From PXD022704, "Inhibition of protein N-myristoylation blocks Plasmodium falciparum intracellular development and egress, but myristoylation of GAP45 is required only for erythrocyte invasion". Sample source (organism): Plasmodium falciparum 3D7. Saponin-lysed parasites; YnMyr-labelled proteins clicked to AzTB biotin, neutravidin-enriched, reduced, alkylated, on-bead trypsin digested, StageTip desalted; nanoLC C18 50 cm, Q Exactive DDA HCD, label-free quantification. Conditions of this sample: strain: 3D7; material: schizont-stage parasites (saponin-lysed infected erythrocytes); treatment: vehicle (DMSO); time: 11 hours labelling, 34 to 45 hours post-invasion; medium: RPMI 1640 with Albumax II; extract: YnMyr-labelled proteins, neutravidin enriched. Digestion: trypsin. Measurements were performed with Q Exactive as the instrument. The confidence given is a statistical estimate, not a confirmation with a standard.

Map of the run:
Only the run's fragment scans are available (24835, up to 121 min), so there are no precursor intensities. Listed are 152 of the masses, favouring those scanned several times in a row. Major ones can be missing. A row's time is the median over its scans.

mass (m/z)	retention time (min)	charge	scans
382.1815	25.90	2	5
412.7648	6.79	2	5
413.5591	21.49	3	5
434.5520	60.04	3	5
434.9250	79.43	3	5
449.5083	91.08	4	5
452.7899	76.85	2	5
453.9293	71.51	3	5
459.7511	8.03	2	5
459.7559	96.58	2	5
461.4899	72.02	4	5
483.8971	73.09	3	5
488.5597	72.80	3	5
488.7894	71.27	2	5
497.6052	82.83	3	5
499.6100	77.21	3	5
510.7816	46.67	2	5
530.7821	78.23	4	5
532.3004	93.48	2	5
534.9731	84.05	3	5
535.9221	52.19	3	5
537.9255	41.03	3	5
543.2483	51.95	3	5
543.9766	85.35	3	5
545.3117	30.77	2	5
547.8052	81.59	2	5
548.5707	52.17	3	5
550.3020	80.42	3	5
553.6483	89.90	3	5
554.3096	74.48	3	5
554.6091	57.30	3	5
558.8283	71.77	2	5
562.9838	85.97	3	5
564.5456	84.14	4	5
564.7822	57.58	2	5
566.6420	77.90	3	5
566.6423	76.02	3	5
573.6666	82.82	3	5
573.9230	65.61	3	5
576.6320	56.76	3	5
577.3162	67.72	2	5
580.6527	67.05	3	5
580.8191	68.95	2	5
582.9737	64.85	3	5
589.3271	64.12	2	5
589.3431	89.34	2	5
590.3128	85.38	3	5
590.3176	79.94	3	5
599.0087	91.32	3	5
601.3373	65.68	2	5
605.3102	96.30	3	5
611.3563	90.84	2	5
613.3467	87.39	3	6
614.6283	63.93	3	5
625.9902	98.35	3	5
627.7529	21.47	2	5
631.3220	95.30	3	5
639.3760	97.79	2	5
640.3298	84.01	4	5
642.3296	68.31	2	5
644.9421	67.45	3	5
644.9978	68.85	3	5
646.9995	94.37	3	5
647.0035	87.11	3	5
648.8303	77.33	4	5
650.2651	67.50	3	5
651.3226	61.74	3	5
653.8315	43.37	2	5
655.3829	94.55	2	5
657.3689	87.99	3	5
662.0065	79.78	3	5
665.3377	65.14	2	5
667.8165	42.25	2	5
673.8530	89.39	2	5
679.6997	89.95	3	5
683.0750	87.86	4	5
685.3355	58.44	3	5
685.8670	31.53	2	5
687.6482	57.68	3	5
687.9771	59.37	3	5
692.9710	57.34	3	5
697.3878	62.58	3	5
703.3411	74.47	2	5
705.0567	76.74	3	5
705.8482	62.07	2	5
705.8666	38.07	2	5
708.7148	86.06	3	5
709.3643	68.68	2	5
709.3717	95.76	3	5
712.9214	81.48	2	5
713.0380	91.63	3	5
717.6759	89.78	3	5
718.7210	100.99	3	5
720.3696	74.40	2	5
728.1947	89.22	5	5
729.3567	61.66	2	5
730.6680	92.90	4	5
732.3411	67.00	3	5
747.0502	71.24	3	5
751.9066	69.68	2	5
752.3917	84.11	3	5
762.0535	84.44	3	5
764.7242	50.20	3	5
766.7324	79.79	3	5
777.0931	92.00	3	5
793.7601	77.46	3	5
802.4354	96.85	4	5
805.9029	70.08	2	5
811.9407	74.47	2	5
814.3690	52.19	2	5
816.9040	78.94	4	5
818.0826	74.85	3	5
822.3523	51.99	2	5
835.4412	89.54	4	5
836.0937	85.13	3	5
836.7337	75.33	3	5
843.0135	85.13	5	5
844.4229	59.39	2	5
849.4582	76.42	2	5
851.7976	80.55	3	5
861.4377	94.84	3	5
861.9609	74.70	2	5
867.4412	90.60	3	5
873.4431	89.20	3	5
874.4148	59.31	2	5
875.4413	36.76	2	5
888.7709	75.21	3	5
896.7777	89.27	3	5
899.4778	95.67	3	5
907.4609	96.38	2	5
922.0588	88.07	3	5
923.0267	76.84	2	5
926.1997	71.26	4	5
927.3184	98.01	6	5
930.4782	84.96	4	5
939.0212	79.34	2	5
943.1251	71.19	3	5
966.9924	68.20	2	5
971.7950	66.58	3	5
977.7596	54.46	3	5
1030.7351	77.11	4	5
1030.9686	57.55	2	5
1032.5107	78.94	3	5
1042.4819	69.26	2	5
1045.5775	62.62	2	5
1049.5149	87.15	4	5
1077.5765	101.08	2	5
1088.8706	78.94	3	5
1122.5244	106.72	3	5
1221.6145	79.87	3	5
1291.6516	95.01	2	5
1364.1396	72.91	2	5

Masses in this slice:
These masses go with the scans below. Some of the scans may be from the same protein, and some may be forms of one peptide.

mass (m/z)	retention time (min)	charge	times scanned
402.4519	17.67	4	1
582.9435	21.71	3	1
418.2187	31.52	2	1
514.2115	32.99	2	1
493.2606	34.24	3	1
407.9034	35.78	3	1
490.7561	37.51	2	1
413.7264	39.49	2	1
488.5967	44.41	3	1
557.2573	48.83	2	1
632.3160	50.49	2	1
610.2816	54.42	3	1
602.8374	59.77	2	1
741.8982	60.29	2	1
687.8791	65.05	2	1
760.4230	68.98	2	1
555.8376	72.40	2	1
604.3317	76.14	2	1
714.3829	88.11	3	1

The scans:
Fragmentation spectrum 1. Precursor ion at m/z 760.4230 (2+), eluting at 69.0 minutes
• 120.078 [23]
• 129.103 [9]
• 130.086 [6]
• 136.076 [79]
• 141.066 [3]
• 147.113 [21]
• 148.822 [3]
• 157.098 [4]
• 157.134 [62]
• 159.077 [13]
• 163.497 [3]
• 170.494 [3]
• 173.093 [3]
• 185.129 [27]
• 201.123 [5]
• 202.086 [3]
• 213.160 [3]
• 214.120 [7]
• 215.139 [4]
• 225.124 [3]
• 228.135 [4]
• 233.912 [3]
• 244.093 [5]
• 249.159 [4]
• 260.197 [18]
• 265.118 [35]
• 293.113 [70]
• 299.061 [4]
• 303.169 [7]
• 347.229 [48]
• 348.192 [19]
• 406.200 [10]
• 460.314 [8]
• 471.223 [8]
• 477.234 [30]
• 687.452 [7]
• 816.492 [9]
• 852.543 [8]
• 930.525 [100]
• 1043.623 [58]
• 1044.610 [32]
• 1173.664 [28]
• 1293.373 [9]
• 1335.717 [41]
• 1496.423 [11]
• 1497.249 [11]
Rank 1: AIYEINENLISLK 99%
Protein: Autophagy-related protein 23, putative (PF3D7_1126700, Q8II97)
Peak labels:
* 147.113 = y1
* 260.197 = y2
* 347.229 = y3
* 460.314 = y4
* 816.492 = y7
* 930.525 = y8
* 1043.623 = y9
* 1335.717 = y11
* 185.129 = b2
* 348.192 = b3
* 477.234 = b4
* 129.103 = y1-H2O
* 130.086 = y1-NH3
* 157.134 = a2
* 201.123 = int IS
* 228.135 = int IN
* 244.093 = int NE
* 265.118 = int YE-CO
* 293.113 = int YE
* 406.200 = int IYE
* 471.223 = int INEN
* 136.076 = imm Y

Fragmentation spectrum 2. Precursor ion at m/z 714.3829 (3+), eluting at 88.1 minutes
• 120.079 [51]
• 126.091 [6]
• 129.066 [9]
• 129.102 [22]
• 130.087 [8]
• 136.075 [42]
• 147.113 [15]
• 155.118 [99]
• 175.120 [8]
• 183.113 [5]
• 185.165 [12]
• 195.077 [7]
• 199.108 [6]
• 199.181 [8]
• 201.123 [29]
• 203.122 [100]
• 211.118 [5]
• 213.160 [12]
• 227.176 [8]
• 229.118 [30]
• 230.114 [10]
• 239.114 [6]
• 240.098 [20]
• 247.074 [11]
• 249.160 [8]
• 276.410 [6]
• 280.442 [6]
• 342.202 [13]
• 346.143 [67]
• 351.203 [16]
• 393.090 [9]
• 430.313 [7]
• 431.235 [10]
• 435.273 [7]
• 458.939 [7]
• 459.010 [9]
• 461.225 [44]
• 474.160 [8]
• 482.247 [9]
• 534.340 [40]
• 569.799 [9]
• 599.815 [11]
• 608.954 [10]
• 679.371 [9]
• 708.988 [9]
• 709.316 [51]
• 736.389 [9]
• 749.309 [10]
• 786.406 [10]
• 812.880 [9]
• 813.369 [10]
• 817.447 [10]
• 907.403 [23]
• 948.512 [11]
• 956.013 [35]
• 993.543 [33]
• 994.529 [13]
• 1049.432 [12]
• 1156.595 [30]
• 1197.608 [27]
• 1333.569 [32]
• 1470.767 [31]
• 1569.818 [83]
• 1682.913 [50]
Rank 1: VMDIIVNSLYTDKDVFLR 99%
Protein: Heat shock protein 90, putative (PF3D7_1443900, Q8IL32)
Peak labels:
* 175.120 = y1
* 435.273 = y3
* 534.340 = y4
* 993.543 = y8
* 1156.595 = y9
* 1470.767 = y12
* 1569.818 = y13
* 1682.913 = y14
* 956.013 = y16++
* 346.143 = b3
* 569.799 = y9-H2O++
* 203.122 = a2
* 183.113 = int SL-H2O
* 185.165 = int IV-CO
* 199.181 = int II-CO
* 201.123 = int SL
* 213.160 = int IV
* 227.176 = int II
* 229.118 = int DI
* 247.074 = int MD
* 342.202 = int DII
* 120.079 = imm F
* 136.075 = imm Y

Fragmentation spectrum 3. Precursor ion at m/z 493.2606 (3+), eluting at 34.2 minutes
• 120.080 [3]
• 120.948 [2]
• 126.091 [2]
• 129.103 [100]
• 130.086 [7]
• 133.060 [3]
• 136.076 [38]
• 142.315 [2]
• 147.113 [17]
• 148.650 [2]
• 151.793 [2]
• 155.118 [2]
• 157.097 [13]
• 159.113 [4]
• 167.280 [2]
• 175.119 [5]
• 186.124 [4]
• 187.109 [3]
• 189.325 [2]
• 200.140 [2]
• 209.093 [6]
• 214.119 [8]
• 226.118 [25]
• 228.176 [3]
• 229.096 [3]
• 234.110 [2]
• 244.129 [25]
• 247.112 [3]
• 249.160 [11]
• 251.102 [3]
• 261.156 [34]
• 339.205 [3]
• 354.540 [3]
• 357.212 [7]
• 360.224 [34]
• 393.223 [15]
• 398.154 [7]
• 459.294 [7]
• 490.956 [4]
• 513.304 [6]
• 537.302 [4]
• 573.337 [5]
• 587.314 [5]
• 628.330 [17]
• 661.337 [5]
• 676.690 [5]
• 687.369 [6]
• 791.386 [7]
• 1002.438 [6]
Rank 1: GVDKLDYNNVVNK 99%
Protein: Autophagy-related protein 23, putative (PF3D7_1126700, Q8II97)
Peak labels:
* 147.113 = y1
* 261.156 = y2
* 360.224 = y3
* 459.294 = y4
* 573.337 = y5
* 661.337 = y11++
* 157.097 = b2
* 513.304 = b5
* 628.330 = b6
* 130.086 = y1-NH3
* 129.103 = a2
* 244.129 = a3
* 186.124 = int NV-CO
* 214.119 = int NV
* 357.212 = int DKL
* 136.076 = imm Y

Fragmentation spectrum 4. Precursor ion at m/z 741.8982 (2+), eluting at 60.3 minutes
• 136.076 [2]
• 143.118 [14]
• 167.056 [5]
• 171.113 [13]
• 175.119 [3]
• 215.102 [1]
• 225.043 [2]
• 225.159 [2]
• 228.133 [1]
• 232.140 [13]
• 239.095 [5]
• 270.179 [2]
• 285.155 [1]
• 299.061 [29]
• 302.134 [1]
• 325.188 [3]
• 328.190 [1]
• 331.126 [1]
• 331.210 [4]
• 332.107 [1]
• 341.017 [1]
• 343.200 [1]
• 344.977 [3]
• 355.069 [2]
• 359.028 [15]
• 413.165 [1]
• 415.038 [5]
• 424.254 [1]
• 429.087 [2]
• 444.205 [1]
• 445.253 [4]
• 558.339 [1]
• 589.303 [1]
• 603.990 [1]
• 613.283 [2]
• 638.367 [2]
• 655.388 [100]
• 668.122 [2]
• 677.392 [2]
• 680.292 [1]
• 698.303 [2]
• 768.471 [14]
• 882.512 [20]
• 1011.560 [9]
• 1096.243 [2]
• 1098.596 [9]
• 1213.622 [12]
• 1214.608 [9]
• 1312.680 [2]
Rank 1: GIVDSENLPLNVGR 99%
Protein: Heat shock protein 90, putative (PF3D7_1443900, Q8IL32)
Peak labels:
* 175.119 = y1
* 232.140 = y2
* 331.210 = y3
* 445.253 = y4
* 558.339 = y5
* 655.388 = y6
* 768.471 = y7
* 882.512 = y8
* 1011.560 = y9
* 1098.596 = y10
* 1213.622 = y11
* 1312.680 = y12
* 171.113 = b2
* 270.179 = b3
* 638.367 = y6-NH3
* 698.303 = b7-NH3
* 143.118 = a2
* 215.102 = int VD
* 228.133 = int NL
* 302.134 = int VDS
* 325.188 = int NLP
* 331.126 = int SEN
* 332.107 = int DSE
* 424.254 = int PLNV

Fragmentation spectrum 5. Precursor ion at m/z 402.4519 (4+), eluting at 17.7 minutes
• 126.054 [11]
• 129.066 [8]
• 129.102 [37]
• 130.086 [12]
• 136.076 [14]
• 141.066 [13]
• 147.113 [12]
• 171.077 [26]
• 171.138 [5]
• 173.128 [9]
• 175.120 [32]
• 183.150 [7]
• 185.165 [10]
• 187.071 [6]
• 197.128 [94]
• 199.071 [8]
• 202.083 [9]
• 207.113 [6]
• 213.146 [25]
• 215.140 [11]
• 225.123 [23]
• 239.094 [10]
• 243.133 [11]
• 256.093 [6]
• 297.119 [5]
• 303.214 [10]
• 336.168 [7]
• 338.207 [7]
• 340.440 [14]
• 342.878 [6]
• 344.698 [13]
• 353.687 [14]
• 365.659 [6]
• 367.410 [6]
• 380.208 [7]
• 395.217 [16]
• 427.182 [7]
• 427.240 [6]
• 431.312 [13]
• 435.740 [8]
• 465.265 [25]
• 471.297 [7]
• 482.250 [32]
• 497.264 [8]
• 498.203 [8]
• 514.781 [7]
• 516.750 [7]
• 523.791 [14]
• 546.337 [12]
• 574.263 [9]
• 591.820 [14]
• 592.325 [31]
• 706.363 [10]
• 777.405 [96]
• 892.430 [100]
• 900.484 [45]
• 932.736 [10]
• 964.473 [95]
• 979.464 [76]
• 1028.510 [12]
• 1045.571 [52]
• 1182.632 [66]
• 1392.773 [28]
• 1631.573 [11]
Rank 1: ELISNASDAC[+57.0215]DKKR 99%
Protein: Heat shock protein 90, putative (PF3D7_1443900, Q8IL32)
Peak labels:
* 175.120 = y1
* 303.214 = y2
* 431.312 = y3
* 546.337 = y4
* 706.363 = y5
* 353.687 = y5++
* 777.405 = y6
* 892.430 = y7
* 979.464 = y8
* 243.133 = b2
* 516.750 = y9-H2O++
* 574.263 = y10-NH3++
* 225.123 = b2-H2O
* 338.207 = b3-H2O
* 215.140 = a2

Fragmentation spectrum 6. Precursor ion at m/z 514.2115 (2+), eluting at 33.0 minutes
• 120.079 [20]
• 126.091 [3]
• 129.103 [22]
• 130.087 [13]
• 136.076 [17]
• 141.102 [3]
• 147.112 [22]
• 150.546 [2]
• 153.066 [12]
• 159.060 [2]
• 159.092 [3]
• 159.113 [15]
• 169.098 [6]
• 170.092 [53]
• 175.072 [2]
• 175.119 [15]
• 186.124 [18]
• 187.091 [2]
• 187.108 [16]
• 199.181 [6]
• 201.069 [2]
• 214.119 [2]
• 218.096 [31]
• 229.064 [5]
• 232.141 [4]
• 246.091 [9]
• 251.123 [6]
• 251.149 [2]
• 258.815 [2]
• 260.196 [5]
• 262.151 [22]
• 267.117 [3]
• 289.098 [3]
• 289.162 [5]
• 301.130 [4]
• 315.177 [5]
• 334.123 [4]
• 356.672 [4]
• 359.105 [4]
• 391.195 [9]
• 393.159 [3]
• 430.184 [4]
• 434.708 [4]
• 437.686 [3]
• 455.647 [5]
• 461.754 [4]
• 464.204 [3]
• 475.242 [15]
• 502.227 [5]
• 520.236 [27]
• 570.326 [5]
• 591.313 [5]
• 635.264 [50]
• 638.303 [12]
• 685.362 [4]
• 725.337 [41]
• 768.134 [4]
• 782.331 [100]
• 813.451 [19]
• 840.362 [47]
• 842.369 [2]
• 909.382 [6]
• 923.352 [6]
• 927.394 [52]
Rank 1: NMFDEESR 99%
Protein: Heat shock protein 90, putative (PF3D7_1443900, Q8IL32)
Peak labels:
* 175.119 = y1
* 262.151 = y2
* 391.195 = y3
* 520.236 = y4
* 635.264 = y5
* 782.331 = y6
* 246.091 = b2
* 393.159 = b3
* 502.227 = y4-H2O
* 229.064 = b2-NH3
* 218.096 = a2
* 120.079 = imm F

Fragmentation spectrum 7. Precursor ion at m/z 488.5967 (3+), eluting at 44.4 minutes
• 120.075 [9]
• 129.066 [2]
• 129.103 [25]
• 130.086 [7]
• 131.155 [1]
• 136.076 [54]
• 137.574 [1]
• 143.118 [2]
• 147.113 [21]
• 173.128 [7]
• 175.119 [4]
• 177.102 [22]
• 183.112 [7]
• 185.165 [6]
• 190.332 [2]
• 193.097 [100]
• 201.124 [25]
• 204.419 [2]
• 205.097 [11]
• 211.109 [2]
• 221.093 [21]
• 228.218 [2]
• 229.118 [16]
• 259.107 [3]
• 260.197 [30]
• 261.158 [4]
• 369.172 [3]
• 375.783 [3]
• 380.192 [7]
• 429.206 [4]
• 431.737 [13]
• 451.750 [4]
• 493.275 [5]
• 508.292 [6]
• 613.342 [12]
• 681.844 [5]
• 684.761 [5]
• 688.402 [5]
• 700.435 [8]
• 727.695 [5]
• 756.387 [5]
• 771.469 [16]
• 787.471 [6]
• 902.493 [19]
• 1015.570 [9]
Rank 1: GYEVLDVNKADLK 99%
Protein: Heat shock protein 90, putative (PF3D7_1443900, Q8IL32)
Peak labels:
* 147.113 = y1
* 260.197 = y2
* 688.402 = y6
* 787.471 = y7
* 902.493 = y8
* 451.750 = y8++
* 1015.570 = y9
* 508.292 = y9++
* 221.093 = b2
* 129.103 = y1-H2O
* 130.086 = y1-NH3
* 613.342 = y11-H2O++
* 193.097 = a2
* 201.124 = int EV-CO
* 211.109 = int EV-H2O
* 229.118 = int EV
* 429.206 = int NKAD
* 136.076 = imm Y

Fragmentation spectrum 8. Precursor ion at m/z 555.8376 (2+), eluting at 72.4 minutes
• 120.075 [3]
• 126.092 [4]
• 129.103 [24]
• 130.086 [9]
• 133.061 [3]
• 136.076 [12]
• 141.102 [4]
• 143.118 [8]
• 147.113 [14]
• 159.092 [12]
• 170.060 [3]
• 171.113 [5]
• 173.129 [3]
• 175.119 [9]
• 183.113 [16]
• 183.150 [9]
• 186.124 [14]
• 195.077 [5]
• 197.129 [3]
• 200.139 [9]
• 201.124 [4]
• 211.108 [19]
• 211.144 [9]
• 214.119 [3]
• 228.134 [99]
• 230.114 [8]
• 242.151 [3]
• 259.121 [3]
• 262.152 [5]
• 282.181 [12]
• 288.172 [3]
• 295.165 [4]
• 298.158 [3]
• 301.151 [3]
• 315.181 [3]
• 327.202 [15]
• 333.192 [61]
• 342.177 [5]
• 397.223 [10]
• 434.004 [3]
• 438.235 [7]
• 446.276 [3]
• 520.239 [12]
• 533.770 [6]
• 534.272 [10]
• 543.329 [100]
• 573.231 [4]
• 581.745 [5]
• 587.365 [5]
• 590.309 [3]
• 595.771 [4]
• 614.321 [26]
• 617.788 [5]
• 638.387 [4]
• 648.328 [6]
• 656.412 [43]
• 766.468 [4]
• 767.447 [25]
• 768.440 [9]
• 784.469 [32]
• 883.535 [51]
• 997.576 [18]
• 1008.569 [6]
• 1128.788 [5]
Rank 1: INVQLPIWK 99%
Protein: Heat shock protein 90, putative (PF3D7_1443900, Q8IL32)
Peak labels:
* 147.113 = y1
* 333.192 = y2
* 446.276 = y3
* 543.329 = y4
* 656.412 = y5
* 784.469 = y6
* 883.535 = y7
* 997.576 = y8
* 228.134 = b2
* 327.202 = b3
* 129.103 = y1-H2O
* 130.086 = y1-NH3
* 315.181 = y2-H2O
* 767.447 = y6-NH3
* 211.108 = b2-NH3
* 438.235 = b4-NH3
* 200.139 = a2
* 183.150 = int LP-CO
* 186.124 = int NV-CO
* 211.144 = int LP
* 214.119 = int NV
* 242.151 = int QL
* 342.177 = int NVQ
* 397.223 = int PIW
* 159.092 = imm W

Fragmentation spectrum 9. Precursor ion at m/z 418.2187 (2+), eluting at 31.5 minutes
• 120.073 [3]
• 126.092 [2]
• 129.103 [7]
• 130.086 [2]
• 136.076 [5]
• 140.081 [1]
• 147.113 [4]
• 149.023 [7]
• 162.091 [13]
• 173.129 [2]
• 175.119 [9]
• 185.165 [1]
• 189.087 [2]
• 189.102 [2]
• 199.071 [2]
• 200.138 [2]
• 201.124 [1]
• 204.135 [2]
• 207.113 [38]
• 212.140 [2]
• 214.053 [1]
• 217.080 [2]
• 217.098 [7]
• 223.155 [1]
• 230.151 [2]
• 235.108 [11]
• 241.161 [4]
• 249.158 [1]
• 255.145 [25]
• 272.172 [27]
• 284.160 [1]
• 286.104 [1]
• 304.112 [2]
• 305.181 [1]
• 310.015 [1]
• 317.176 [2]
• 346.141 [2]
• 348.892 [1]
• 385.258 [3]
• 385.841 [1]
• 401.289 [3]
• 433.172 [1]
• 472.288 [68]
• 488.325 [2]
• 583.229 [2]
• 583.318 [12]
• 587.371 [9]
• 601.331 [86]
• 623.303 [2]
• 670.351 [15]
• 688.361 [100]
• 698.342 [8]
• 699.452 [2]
Rank 1: FSESIPR 99%
Protein: Heat shock protein 90, putative (PF3D7_1443900, Q8IL32)
Peak labels:
* 175.119 = y1
* 272.172 = y2
* 385.258 = y3
* 472.288 = y4
* 601.331 = y5
* 688.361 = y6
* 235.108 = b2
* 255.145 = y2-NH3
* 583.318 = y5-H2O
* 670.351 = y6-H2O
* 217.098 = b2-H2O
* 346.141 = b3-H2O
* 433.172 = b4-H2O
* 207.113 = a2
* 173.129 = int SI-CO
* 201.124 = int SI
* 286.104 = int SES-H2O
* 304.112 = int SES

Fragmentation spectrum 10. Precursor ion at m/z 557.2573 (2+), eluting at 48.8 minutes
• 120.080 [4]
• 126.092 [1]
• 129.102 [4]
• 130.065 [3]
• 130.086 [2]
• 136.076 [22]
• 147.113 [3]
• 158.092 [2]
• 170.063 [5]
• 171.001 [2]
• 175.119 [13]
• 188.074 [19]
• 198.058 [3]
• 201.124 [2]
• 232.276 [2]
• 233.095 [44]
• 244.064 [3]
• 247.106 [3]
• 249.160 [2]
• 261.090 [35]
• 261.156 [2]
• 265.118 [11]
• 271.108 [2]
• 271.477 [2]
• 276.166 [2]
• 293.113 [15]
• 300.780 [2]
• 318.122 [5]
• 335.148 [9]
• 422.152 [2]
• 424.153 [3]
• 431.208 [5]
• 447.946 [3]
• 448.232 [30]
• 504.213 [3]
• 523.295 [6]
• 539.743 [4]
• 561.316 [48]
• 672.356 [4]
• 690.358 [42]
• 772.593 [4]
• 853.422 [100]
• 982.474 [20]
Rank 1: MEYEILC[+57.0215]R 99%
Protein: Heat shock protein 90, putative (PF3D7_1443900, Q8IL32)
Peak labels:
* 175.119 = y1
* 335.148 = y2
* 448.232 = y3
* 561.316 = y4
* 690.358 = y5
* 853.422 = y6
* 261.090 = b2
* 424.153 = b3
* 158.092 = y1-NH3
* 318.122 = y2-NH3
* 431.208 = y3-NH3
* 233.095 = a2
* 265.118 = int EY-CO
* 293.113 = int EY
* 422.152 = int EYE
* 136.076 = imm Y

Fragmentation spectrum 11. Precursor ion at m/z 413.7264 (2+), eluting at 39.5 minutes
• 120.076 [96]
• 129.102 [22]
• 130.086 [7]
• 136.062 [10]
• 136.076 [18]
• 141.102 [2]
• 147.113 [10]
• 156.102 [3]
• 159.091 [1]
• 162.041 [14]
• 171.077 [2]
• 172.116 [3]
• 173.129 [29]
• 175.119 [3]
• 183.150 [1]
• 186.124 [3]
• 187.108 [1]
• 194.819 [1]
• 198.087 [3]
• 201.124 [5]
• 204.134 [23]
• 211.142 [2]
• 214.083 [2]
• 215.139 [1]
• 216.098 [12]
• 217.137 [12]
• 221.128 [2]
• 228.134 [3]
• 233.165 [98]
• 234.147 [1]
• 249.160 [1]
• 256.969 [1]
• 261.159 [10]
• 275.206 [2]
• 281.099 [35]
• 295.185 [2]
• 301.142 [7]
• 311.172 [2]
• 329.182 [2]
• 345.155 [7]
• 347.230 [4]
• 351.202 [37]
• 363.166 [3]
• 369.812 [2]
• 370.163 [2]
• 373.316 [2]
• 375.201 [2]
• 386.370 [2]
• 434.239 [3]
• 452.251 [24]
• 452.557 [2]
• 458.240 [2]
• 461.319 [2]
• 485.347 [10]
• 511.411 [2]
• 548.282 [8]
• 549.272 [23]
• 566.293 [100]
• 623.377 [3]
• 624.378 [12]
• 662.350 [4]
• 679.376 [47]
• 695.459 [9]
Rank 1: FLNTFGK 99%
Protein: Heat shock protein 90, putative (PF3D7_1443900, Q8IL32)
Peak labels:
* 147.113 = y1
* 204.134 = y2
* 351.202 = y3
* 452.251 = y4
* 566.293 = y5
* 679.376 = y6
* 261.159 = b2
* 375.201 = b3
* 129.102 = y1-H2O
* 130.086 = y1-NH3
* 186.124 = y2-H2O
* 187.108 = y2-NH3
* 434.239 = y4-H2O
* 548.282 = y5-H2O
* 549.272 = y5-NH3
* 662.350 = y6-NH3
* 458.240 = b4-H2O
* 233.165 = a2
* 198.087 = int NT-H2O
* 216.098 = int NT
* 228.134 = int LN
* 311.172 = int LNT-H2O
* 329.182 = int LNT
* 345.155 = int NTF-H2O
* 363.166 = int NTF

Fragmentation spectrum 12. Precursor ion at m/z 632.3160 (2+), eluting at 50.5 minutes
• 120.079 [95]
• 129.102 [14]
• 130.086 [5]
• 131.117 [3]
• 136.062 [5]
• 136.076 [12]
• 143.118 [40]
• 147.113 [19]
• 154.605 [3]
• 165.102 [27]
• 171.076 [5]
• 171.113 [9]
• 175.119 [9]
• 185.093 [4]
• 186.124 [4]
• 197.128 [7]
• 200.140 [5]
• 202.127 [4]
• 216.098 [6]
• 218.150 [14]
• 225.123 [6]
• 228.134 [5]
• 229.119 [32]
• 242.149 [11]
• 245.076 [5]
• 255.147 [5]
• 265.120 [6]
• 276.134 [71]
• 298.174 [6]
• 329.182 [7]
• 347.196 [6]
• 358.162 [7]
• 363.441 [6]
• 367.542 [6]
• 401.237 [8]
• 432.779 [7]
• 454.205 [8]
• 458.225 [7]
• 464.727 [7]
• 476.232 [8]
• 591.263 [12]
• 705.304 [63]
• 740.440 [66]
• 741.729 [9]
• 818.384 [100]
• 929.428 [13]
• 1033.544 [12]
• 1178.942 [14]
Rank 1: GIFQLNDEEAK 99%
Protein: Autophagy-related protein 23, putative (PF3D7_1126700, Q8II97)
Peak labels:
* 147.113 = y1
* 218.150 = y2
* 347.196 = y3
* 476.232 = y4
* 591.263 = y5
* 705.304 = y6
* 818.384 = y7
* 171.113 = b2
* 129.102 = y1-H2O
* 130.086 = y1-NH3
* 200.140 = y2-H2O
* 329.182 = y3-H2O
* 458.225 = y4-H2O
* 929.428 = y8-NH3
* 464.727 = y8-H2O++
* 143.118 = a2
* 228.134 = int LN
* 242.149 = int QL
* 245.076 = int DE
* 276.134 = int FQ
* 120.079 = imm F

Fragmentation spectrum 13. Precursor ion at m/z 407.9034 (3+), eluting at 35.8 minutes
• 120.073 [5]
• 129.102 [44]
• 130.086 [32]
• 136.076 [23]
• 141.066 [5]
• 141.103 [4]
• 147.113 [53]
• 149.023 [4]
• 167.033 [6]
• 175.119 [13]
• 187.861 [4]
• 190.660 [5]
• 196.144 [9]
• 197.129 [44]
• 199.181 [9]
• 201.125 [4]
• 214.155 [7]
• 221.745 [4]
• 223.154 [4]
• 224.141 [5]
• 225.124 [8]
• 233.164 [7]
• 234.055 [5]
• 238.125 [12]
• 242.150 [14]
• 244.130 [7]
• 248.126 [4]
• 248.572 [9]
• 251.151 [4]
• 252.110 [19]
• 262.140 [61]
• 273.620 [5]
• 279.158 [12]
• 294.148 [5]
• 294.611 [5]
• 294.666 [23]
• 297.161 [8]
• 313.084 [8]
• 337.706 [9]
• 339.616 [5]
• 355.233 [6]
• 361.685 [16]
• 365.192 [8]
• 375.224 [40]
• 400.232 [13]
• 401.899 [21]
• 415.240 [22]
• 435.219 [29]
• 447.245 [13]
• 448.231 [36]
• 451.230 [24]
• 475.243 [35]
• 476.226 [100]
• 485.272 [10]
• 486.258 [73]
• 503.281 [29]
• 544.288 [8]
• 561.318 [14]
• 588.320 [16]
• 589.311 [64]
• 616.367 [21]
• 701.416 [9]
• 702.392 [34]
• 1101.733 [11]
Rank 1: QLNHLIQIDK 99%
Protein: Heat shock protein 90, putative (PF3D7_1443900, Q8IL32)
Peak labels:
* 147.113 = y1
* 262.140 = y2
* 375.224 = y3
* 503.281 = y4
* 616.367 = y5
* 242.150 = b2
* 129.102 = y1-H2O
* 130.086 = y1-NH3
* 244.130 = y2-H2O
* 485.272 = y4-H2O
* 486.258 = y4-NH3
* 224.141 = b2-H2O
* 225.124 = b2-NH3
* 475.243 = b4-H2O
* 476.226 = b4-NH3
* 238.125 = b4-H2O++
* 588.320 = b5-H2O
* 589.311 = b5-NH3
* 294.666 = b5-H2O++
* 701.416 = b6-H2O
* 702.392 = b6-NH3
* 415.240 = b7-H2O++
* 214.155 = a2
* 401.899 = prec-H2O+++
* 223.154 = int HL-CO
* 251.151 = int HL
* 252.110 = int NH
* 355.233 = int LIQ
* 365.192 = int LNH

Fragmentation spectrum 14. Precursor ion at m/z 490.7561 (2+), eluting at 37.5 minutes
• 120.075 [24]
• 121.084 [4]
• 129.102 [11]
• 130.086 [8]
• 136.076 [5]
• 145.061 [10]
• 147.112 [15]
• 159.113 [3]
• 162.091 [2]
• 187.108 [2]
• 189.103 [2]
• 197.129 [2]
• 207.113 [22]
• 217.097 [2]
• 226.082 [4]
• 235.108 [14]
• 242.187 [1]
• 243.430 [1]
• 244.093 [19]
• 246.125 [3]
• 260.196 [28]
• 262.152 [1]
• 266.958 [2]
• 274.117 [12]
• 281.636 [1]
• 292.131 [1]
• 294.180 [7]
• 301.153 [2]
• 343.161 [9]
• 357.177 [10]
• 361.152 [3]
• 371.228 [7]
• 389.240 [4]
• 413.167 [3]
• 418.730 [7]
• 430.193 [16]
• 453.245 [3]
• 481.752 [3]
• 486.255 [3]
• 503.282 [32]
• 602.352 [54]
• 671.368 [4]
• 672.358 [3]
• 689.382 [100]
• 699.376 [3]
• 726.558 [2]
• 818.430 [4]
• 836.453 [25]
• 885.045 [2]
Rank 1: GSFSVNEIK 99%
Protein: Heat shock protein 90, putative (PF3D7_1443900, Q8IL32)
Peak labels:
* 147.112 = y1
* 260.196 = y2
* 389.240 = y3
* 503.282 = y4
* 602.352 = y5
* 689.382 = y6
* 836.453 = y7
* 418.730 = y7++
* 145.061 = b2
* 292.131 = b3
* 129.102 = y1-H2O
* 130.086 = y1-NH3
* 242.187 = y2-H2O
* 371.228 = y3-H2O
* 486.255 = y4-NH3
* 671.368 = y6-H2O
* 672.358 = y6-NH3
* 453.245 = y8-H2O++
* 274.117 = b3-H2O
* 361.152 = b4-H2O
* 481.752 = prec-H2O++
* 159.113 = int SV-CO
* 187.108 = int SV
* 207.113 = int SF-CO
* 217.097 = int SF-H2O
* 226.082 = int NE-H2O
* 235.108 = int SF
* 244.093 = int NE
* 301.153 = int SVN
* 343.161 = int VNE
* 357.177 = int NEI
* 430.193 = int SVNE

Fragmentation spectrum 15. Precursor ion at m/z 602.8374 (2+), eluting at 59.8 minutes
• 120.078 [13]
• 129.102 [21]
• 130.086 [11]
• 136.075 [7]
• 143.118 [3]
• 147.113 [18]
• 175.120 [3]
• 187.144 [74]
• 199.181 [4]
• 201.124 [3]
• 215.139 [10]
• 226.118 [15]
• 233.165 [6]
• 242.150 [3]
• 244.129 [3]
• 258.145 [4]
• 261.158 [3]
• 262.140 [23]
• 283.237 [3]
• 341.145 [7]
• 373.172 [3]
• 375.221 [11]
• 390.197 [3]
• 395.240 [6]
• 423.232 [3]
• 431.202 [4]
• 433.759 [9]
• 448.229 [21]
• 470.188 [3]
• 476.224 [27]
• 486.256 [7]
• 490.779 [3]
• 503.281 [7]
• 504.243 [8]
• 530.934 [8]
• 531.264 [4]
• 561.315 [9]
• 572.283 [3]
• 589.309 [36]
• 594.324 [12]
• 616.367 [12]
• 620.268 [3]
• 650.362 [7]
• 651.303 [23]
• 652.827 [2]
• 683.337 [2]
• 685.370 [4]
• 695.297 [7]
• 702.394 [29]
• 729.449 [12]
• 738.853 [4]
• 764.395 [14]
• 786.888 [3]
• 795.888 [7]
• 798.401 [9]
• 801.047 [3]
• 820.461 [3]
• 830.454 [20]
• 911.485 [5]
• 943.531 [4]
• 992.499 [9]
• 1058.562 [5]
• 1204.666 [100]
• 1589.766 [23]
Relative to scan 13, the neutral mass is about 17.03 Da lighter. Shared peaks include scan 13's y1, y2, y3, y4 and y5.
Rank 1: [-17.0265]-QLNHLIQIDK 99%
Protein: Heat shock protein 90, putative (PF3D7_1443900, Q8IL32)
Peak labels:
* 147.113 = y1
* 262.140 = y2
* 375.221 = y3
* 503.281 = y4
* 616.367 = y5
* 729.449 = y6
* 433.759 = y7++
* 490.779 = y8++
* 476.224 = b4
* 589.309 = b5
* 702.394 = b6
* 830.454 = b7
* 943.531 = b8
* 1058.562 = b9
* 129.102 = y1-H2O
* 130.086 = y1-NH3
* 244.129 = y2-H2O
* 486.256 = y4-NH3
* 572.283 = b5-NH3
* 685.370 = b6-NH3
* 448.229 = a4
* 561.315 = a5
* 594.324 = prec-NH3++
* 1204.666 = prec
Further peaks fit a co-eluting peptide: TIPQDEKDILFNNEK, charge 3, m/z 601.98; its peaks: b2 215.139, y3 390.197, y4 504.243, y6 764.395, y8 992.499

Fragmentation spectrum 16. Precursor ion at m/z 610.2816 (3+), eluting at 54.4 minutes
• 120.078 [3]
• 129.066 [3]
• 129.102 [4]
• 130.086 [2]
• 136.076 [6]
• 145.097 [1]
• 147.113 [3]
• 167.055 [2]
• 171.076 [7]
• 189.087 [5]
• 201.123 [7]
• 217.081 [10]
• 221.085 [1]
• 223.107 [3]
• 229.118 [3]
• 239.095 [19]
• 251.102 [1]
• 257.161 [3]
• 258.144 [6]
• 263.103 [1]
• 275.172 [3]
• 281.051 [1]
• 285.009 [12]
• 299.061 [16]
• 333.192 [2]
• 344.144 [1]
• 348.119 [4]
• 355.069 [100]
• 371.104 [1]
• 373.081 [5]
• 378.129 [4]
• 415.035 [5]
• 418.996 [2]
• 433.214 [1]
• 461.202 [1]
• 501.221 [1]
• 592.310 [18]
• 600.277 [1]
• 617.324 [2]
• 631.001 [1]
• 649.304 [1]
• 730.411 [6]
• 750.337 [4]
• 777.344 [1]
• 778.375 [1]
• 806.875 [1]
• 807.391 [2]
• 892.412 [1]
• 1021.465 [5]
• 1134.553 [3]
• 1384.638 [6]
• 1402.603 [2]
Rank 1: TDLDSYIENMKEDQK 99%
Protein: Heat shock protein 90, putative (PF3D7_1443900, Q8IL32)
Peak labels:
* 147.113 = y1
* 275.172 = y2
* 778.375 = y6
* 892.412 = y7
* 1021.465 = y8
* 1134.553 = y9
* 649.304 = y10++
* 1384.638 = y11
* 750.337 = y12++
* 806.875 = y13++
* 217.081 = b2
* 129.102 = y1-H2O
* 130.086 = y1-NH3
* 257.161 = y2-H2O
* 258.144 = y2-NH3
* 501.221 = y4-H2O
* 189.087 = a2
* 136.076 = imm Y

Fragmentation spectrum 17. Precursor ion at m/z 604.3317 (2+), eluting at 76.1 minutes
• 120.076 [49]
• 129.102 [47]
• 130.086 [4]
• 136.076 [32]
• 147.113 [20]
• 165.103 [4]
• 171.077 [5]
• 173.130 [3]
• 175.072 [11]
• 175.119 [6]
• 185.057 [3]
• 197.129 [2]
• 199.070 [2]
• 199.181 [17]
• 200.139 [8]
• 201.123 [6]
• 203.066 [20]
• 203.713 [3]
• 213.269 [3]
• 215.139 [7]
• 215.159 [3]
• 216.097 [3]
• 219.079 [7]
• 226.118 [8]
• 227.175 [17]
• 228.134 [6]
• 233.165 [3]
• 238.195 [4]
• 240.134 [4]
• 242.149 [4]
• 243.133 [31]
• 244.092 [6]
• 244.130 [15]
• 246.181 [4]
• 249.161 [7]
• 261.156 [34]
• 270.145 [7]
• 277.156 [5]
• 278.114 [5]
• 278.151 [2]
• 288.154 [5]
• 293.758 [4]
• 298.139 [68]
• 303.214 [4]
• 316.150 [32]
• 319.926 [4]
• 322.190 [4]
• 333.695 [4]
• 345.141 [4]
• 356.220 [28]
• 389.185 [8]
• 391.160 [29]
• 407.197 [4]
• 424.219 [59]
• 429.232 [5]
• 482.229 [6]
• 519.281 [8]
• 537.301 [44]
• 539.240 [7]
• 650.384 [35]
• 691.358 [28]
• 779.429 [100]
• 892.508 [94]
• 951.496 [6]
Rank 1: DSIIEILYNK 99%
Protein: Autophagy-related protein 23, putative (PF3D7_1126700, Q8II97)
Peak labels:
* 147.113 = y1
* 261.156 = y2
* 424.219 = y3
* 537.301 = y4
* 650.384 = y5
* 779.429 = y6
* 892.508 = y7
* 203.066 = b2
* 316.150 = b3
* 429.232 = b4
* 129.102 = y1-H2O
* 130.086 = y1-NH3
* 244.130 = y2-NH3
* 407.197 = y3-NH3
* 185.057 = b2-H2O
* 298.139 = b3-H2O
* 175.072 = a2
* 288.154 = a3
* 173.130 = int SI-CO
* 199.181 = int II-CO
* 201.123 = int SI
* 215.139 = int IE-CO
* 227.175 = int II
* 243.133 = int IE
* 249.161 = int LY-CO
* 277.156 = int LY
* 278.114 = int YN
* 356.220 = int IIE
* 519.281 = int EILY
* 136.076 = imm Y

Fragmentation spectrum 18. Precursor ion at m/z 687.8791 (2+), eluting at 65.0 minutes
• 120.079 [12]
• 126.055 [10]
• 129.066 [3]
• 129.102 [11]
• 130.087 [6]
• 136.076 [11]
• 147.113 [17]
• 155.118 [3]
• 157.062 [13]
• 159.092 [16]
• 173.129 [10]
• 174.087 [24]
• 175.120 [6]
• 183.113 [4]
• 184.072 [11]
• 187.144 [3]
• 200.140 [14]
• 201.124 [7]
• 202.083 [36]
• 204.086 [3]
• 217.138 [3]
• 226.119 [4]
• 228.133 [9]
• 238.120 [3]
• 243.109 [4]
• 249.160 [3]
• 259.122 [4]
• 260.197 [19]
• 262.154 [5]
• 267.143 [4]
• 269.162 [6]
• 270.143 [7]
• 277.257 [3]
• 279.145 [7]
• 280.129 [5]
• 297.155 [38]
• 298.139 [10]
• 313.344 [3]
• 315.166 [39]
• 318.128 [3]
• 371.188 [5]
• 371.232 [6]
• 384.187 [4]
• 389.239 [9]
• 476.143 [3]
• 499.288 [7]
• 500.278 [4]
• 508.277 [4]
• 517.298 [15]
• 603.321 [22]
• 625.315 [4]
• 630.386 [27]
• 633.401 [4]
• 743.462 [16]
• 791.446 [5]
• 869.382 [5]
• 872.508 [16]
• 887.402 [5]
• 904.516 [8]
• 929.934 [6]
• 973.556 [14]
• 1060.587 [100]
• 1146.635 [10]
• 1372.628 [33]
Rank 1: NSISTELLQEIK 99%
Protein: Autophagy-related protein 23, putative (PF3D7_1126700, Q8II97)
Peak labels:
* 147.113 = y1
* 260.197 = y2
* 389.239 = y3
* 517.298 = y4
* 630.386 = y5
* 743.462 = y6
* 872.508 = y7
* 973.556 = y8
* 1060.587 = y9
* 202.083 = b2
* 315.166 = b3
* 129.102 = y1-H2O
* 130.087 = y1-NH3
* 371.232 = y3-H2O
* 499.288 = y4-H2O
* 184.072 = b2-H2O
* 297.155 = b3-H2O
* 298.139 = b3-NH3
* 384.187 = b4-H2O
* 174.087 = a2
* 173.129 = int SI-CO
* 183.113 = int SI-H2O
* 201.124 = int SI
* 318.128 = int STE

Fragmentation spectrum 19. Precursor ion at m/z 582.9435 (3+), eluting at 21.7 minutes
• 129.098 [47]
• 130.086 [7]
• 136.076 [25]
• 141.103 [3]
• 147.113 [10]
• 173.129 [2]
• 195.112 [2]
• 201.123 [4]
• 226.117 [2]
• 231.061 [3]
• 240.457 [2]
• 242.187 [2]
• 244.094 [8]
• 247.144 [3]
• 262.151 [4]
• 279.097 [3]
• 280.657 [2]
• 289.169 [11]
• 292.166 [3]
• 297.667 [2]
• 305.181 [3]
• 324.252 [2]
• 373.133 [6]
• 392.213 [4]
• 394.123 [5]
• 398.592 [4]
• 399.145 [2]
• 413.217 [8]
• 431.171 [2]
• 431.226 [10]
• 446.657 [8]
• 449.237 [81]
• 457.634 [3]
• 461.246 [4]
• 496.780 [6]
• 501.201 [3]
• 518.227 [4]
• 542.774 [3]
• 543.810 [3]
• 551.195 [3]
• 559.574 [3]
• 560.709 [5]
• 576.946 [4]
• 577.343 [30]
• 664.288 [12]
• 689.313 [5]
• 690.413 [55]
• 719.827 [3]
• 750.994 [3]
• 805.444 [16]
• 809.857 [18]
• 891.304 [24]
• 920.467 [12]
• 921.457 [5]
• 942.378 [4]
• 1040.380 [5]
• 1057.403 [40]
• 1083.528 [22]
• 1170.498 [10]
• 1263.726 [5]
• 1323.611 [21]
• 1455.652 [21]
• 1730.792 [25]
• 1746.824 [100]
Rank 1: KYDQEYDDIKGSGTK 99%
Protein: Heat shock protein 90, putative (PF3D7_1443900, Q8IL32)
Peak labels:
* 147.113 = y1
* 305.181 = y3
* 392.213 = y4
* 449.237 = y5
* 289.169 = y6++
* 690.413 = y7
* 805.444 = y8
* 920.467 = y9
* 1083.528 = y10
* 1455.652 = y13
* 809.857 = y14++
* 292.166 = b2
* 664.288 = b5
* 942.378 = b7
* 1057.403 = b8
* 1170.498 = b9
* 130.086 = y1-NH3
* 431.226 = y5-H2O
* 280.657 = y6-NH3++
* 1323.611 = y12-NH3
* 719.827 = y13-NH3++
* 518.227 = b4-NH3
* 1040.380 = b8-NH3
* 576.946 = prec-H2O+++
* 1746.824 = prec
* 231.061 = int DD
* 242.187 = int IK
* 244.094 = int DQ
* 279.097 = int YD
* 373.133 = int DQE
* 394.123 = int YDD
* 136.076 = imm Y

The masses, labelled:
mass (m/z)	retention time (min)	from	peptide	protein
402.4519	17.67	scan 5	ELISNASDAC[+57.0215]DKKR	Heat shock protein 90, putative (Q8IL32)
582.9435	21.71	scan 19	KYDQEYDDIKGSGTK	Heat shock protein 90, putative (Q8IL32)
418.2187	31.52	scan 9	FSESIPR	Heat shock protein 90, putative (Q8IL32)
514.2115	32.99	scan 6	NMFDEESR	Heat shock protein 90, putative (Q8IL32)
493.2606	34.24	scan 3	GVDKLDYNNVVNK	Autophagy-related protein 23, putative (Q8II97)
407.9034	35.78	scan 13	QLNHLIQIDK	Heat shock protein 90, putative (Q8IL32)
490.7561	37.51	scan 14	GSFSVNEIK	Heat shock protein 90, putative (Q8IL32)
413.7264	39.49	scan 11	FLNTFGK	Heat shock protein 90, putative (Q8IL32)
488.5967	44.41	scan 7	GYEVLDVNKADLK	Heat shock protein 90, putative (Q8IL32)
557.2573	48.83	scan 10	MEYEILC[+57.0215]R	Heat shock protein 90, putative (Q8IL32)
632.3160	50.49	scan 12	GIFQLNDEEAK	Autophagy-related protein 23, putative (Q8II97)
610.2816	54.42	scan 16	TDLDSYIENMKEDQK	Heat shock protein 90, putative (Q8IL32)
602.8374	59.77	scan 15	[-17.0265]-QLNHLIQIDK	Heat shock protein 90, putative (Q8IL32)
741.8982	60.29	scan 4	GIVDSENLPLNVGR	Heat shock protein 90, putative (Q8IL32)
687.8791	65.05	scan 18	NSISTELLQEIK	Autophagy-related protein 23, putative (Q8II97)
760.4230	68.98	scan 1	AIYEINENLISLK	Autophagy-related protein 23, putative (Q8II97)
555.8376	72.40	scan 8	INVQLPIWK	Heat shock protein 90, putative (Q8IL32)
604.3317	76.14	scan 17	DSIIEILYNK	Autophagy-related protein 23, putative (Q8II97)
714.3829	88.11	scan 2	VMDIIVNSLYTDKDVFLR	Heat shock protein 90, putative (Q8IL32)

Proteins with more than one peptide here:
- Scans 1, 3, 12, 17 and 18: 5 peptides of Autophagy-related protein 23, putative (PF3D7_1126700, Q8II97). These scans cover residues 12-23, 109-121, 384-393, 527-537 and 613-625 of its 926 residues.
- Scans 2, 4, 5, 6, 7, 8, 9, 10, 11, 13, 14, 15, 16 and 19: 13 peptides of Heat shock protein 90, putative (PF3D7_1443900, Q8IL32). These scans cover residues 111-142, 286-309, 382-390, 446-453, 468-474, 481-494, 532-538, 570-584, 635-647, 665-672 and 749-758 of its 927 residues.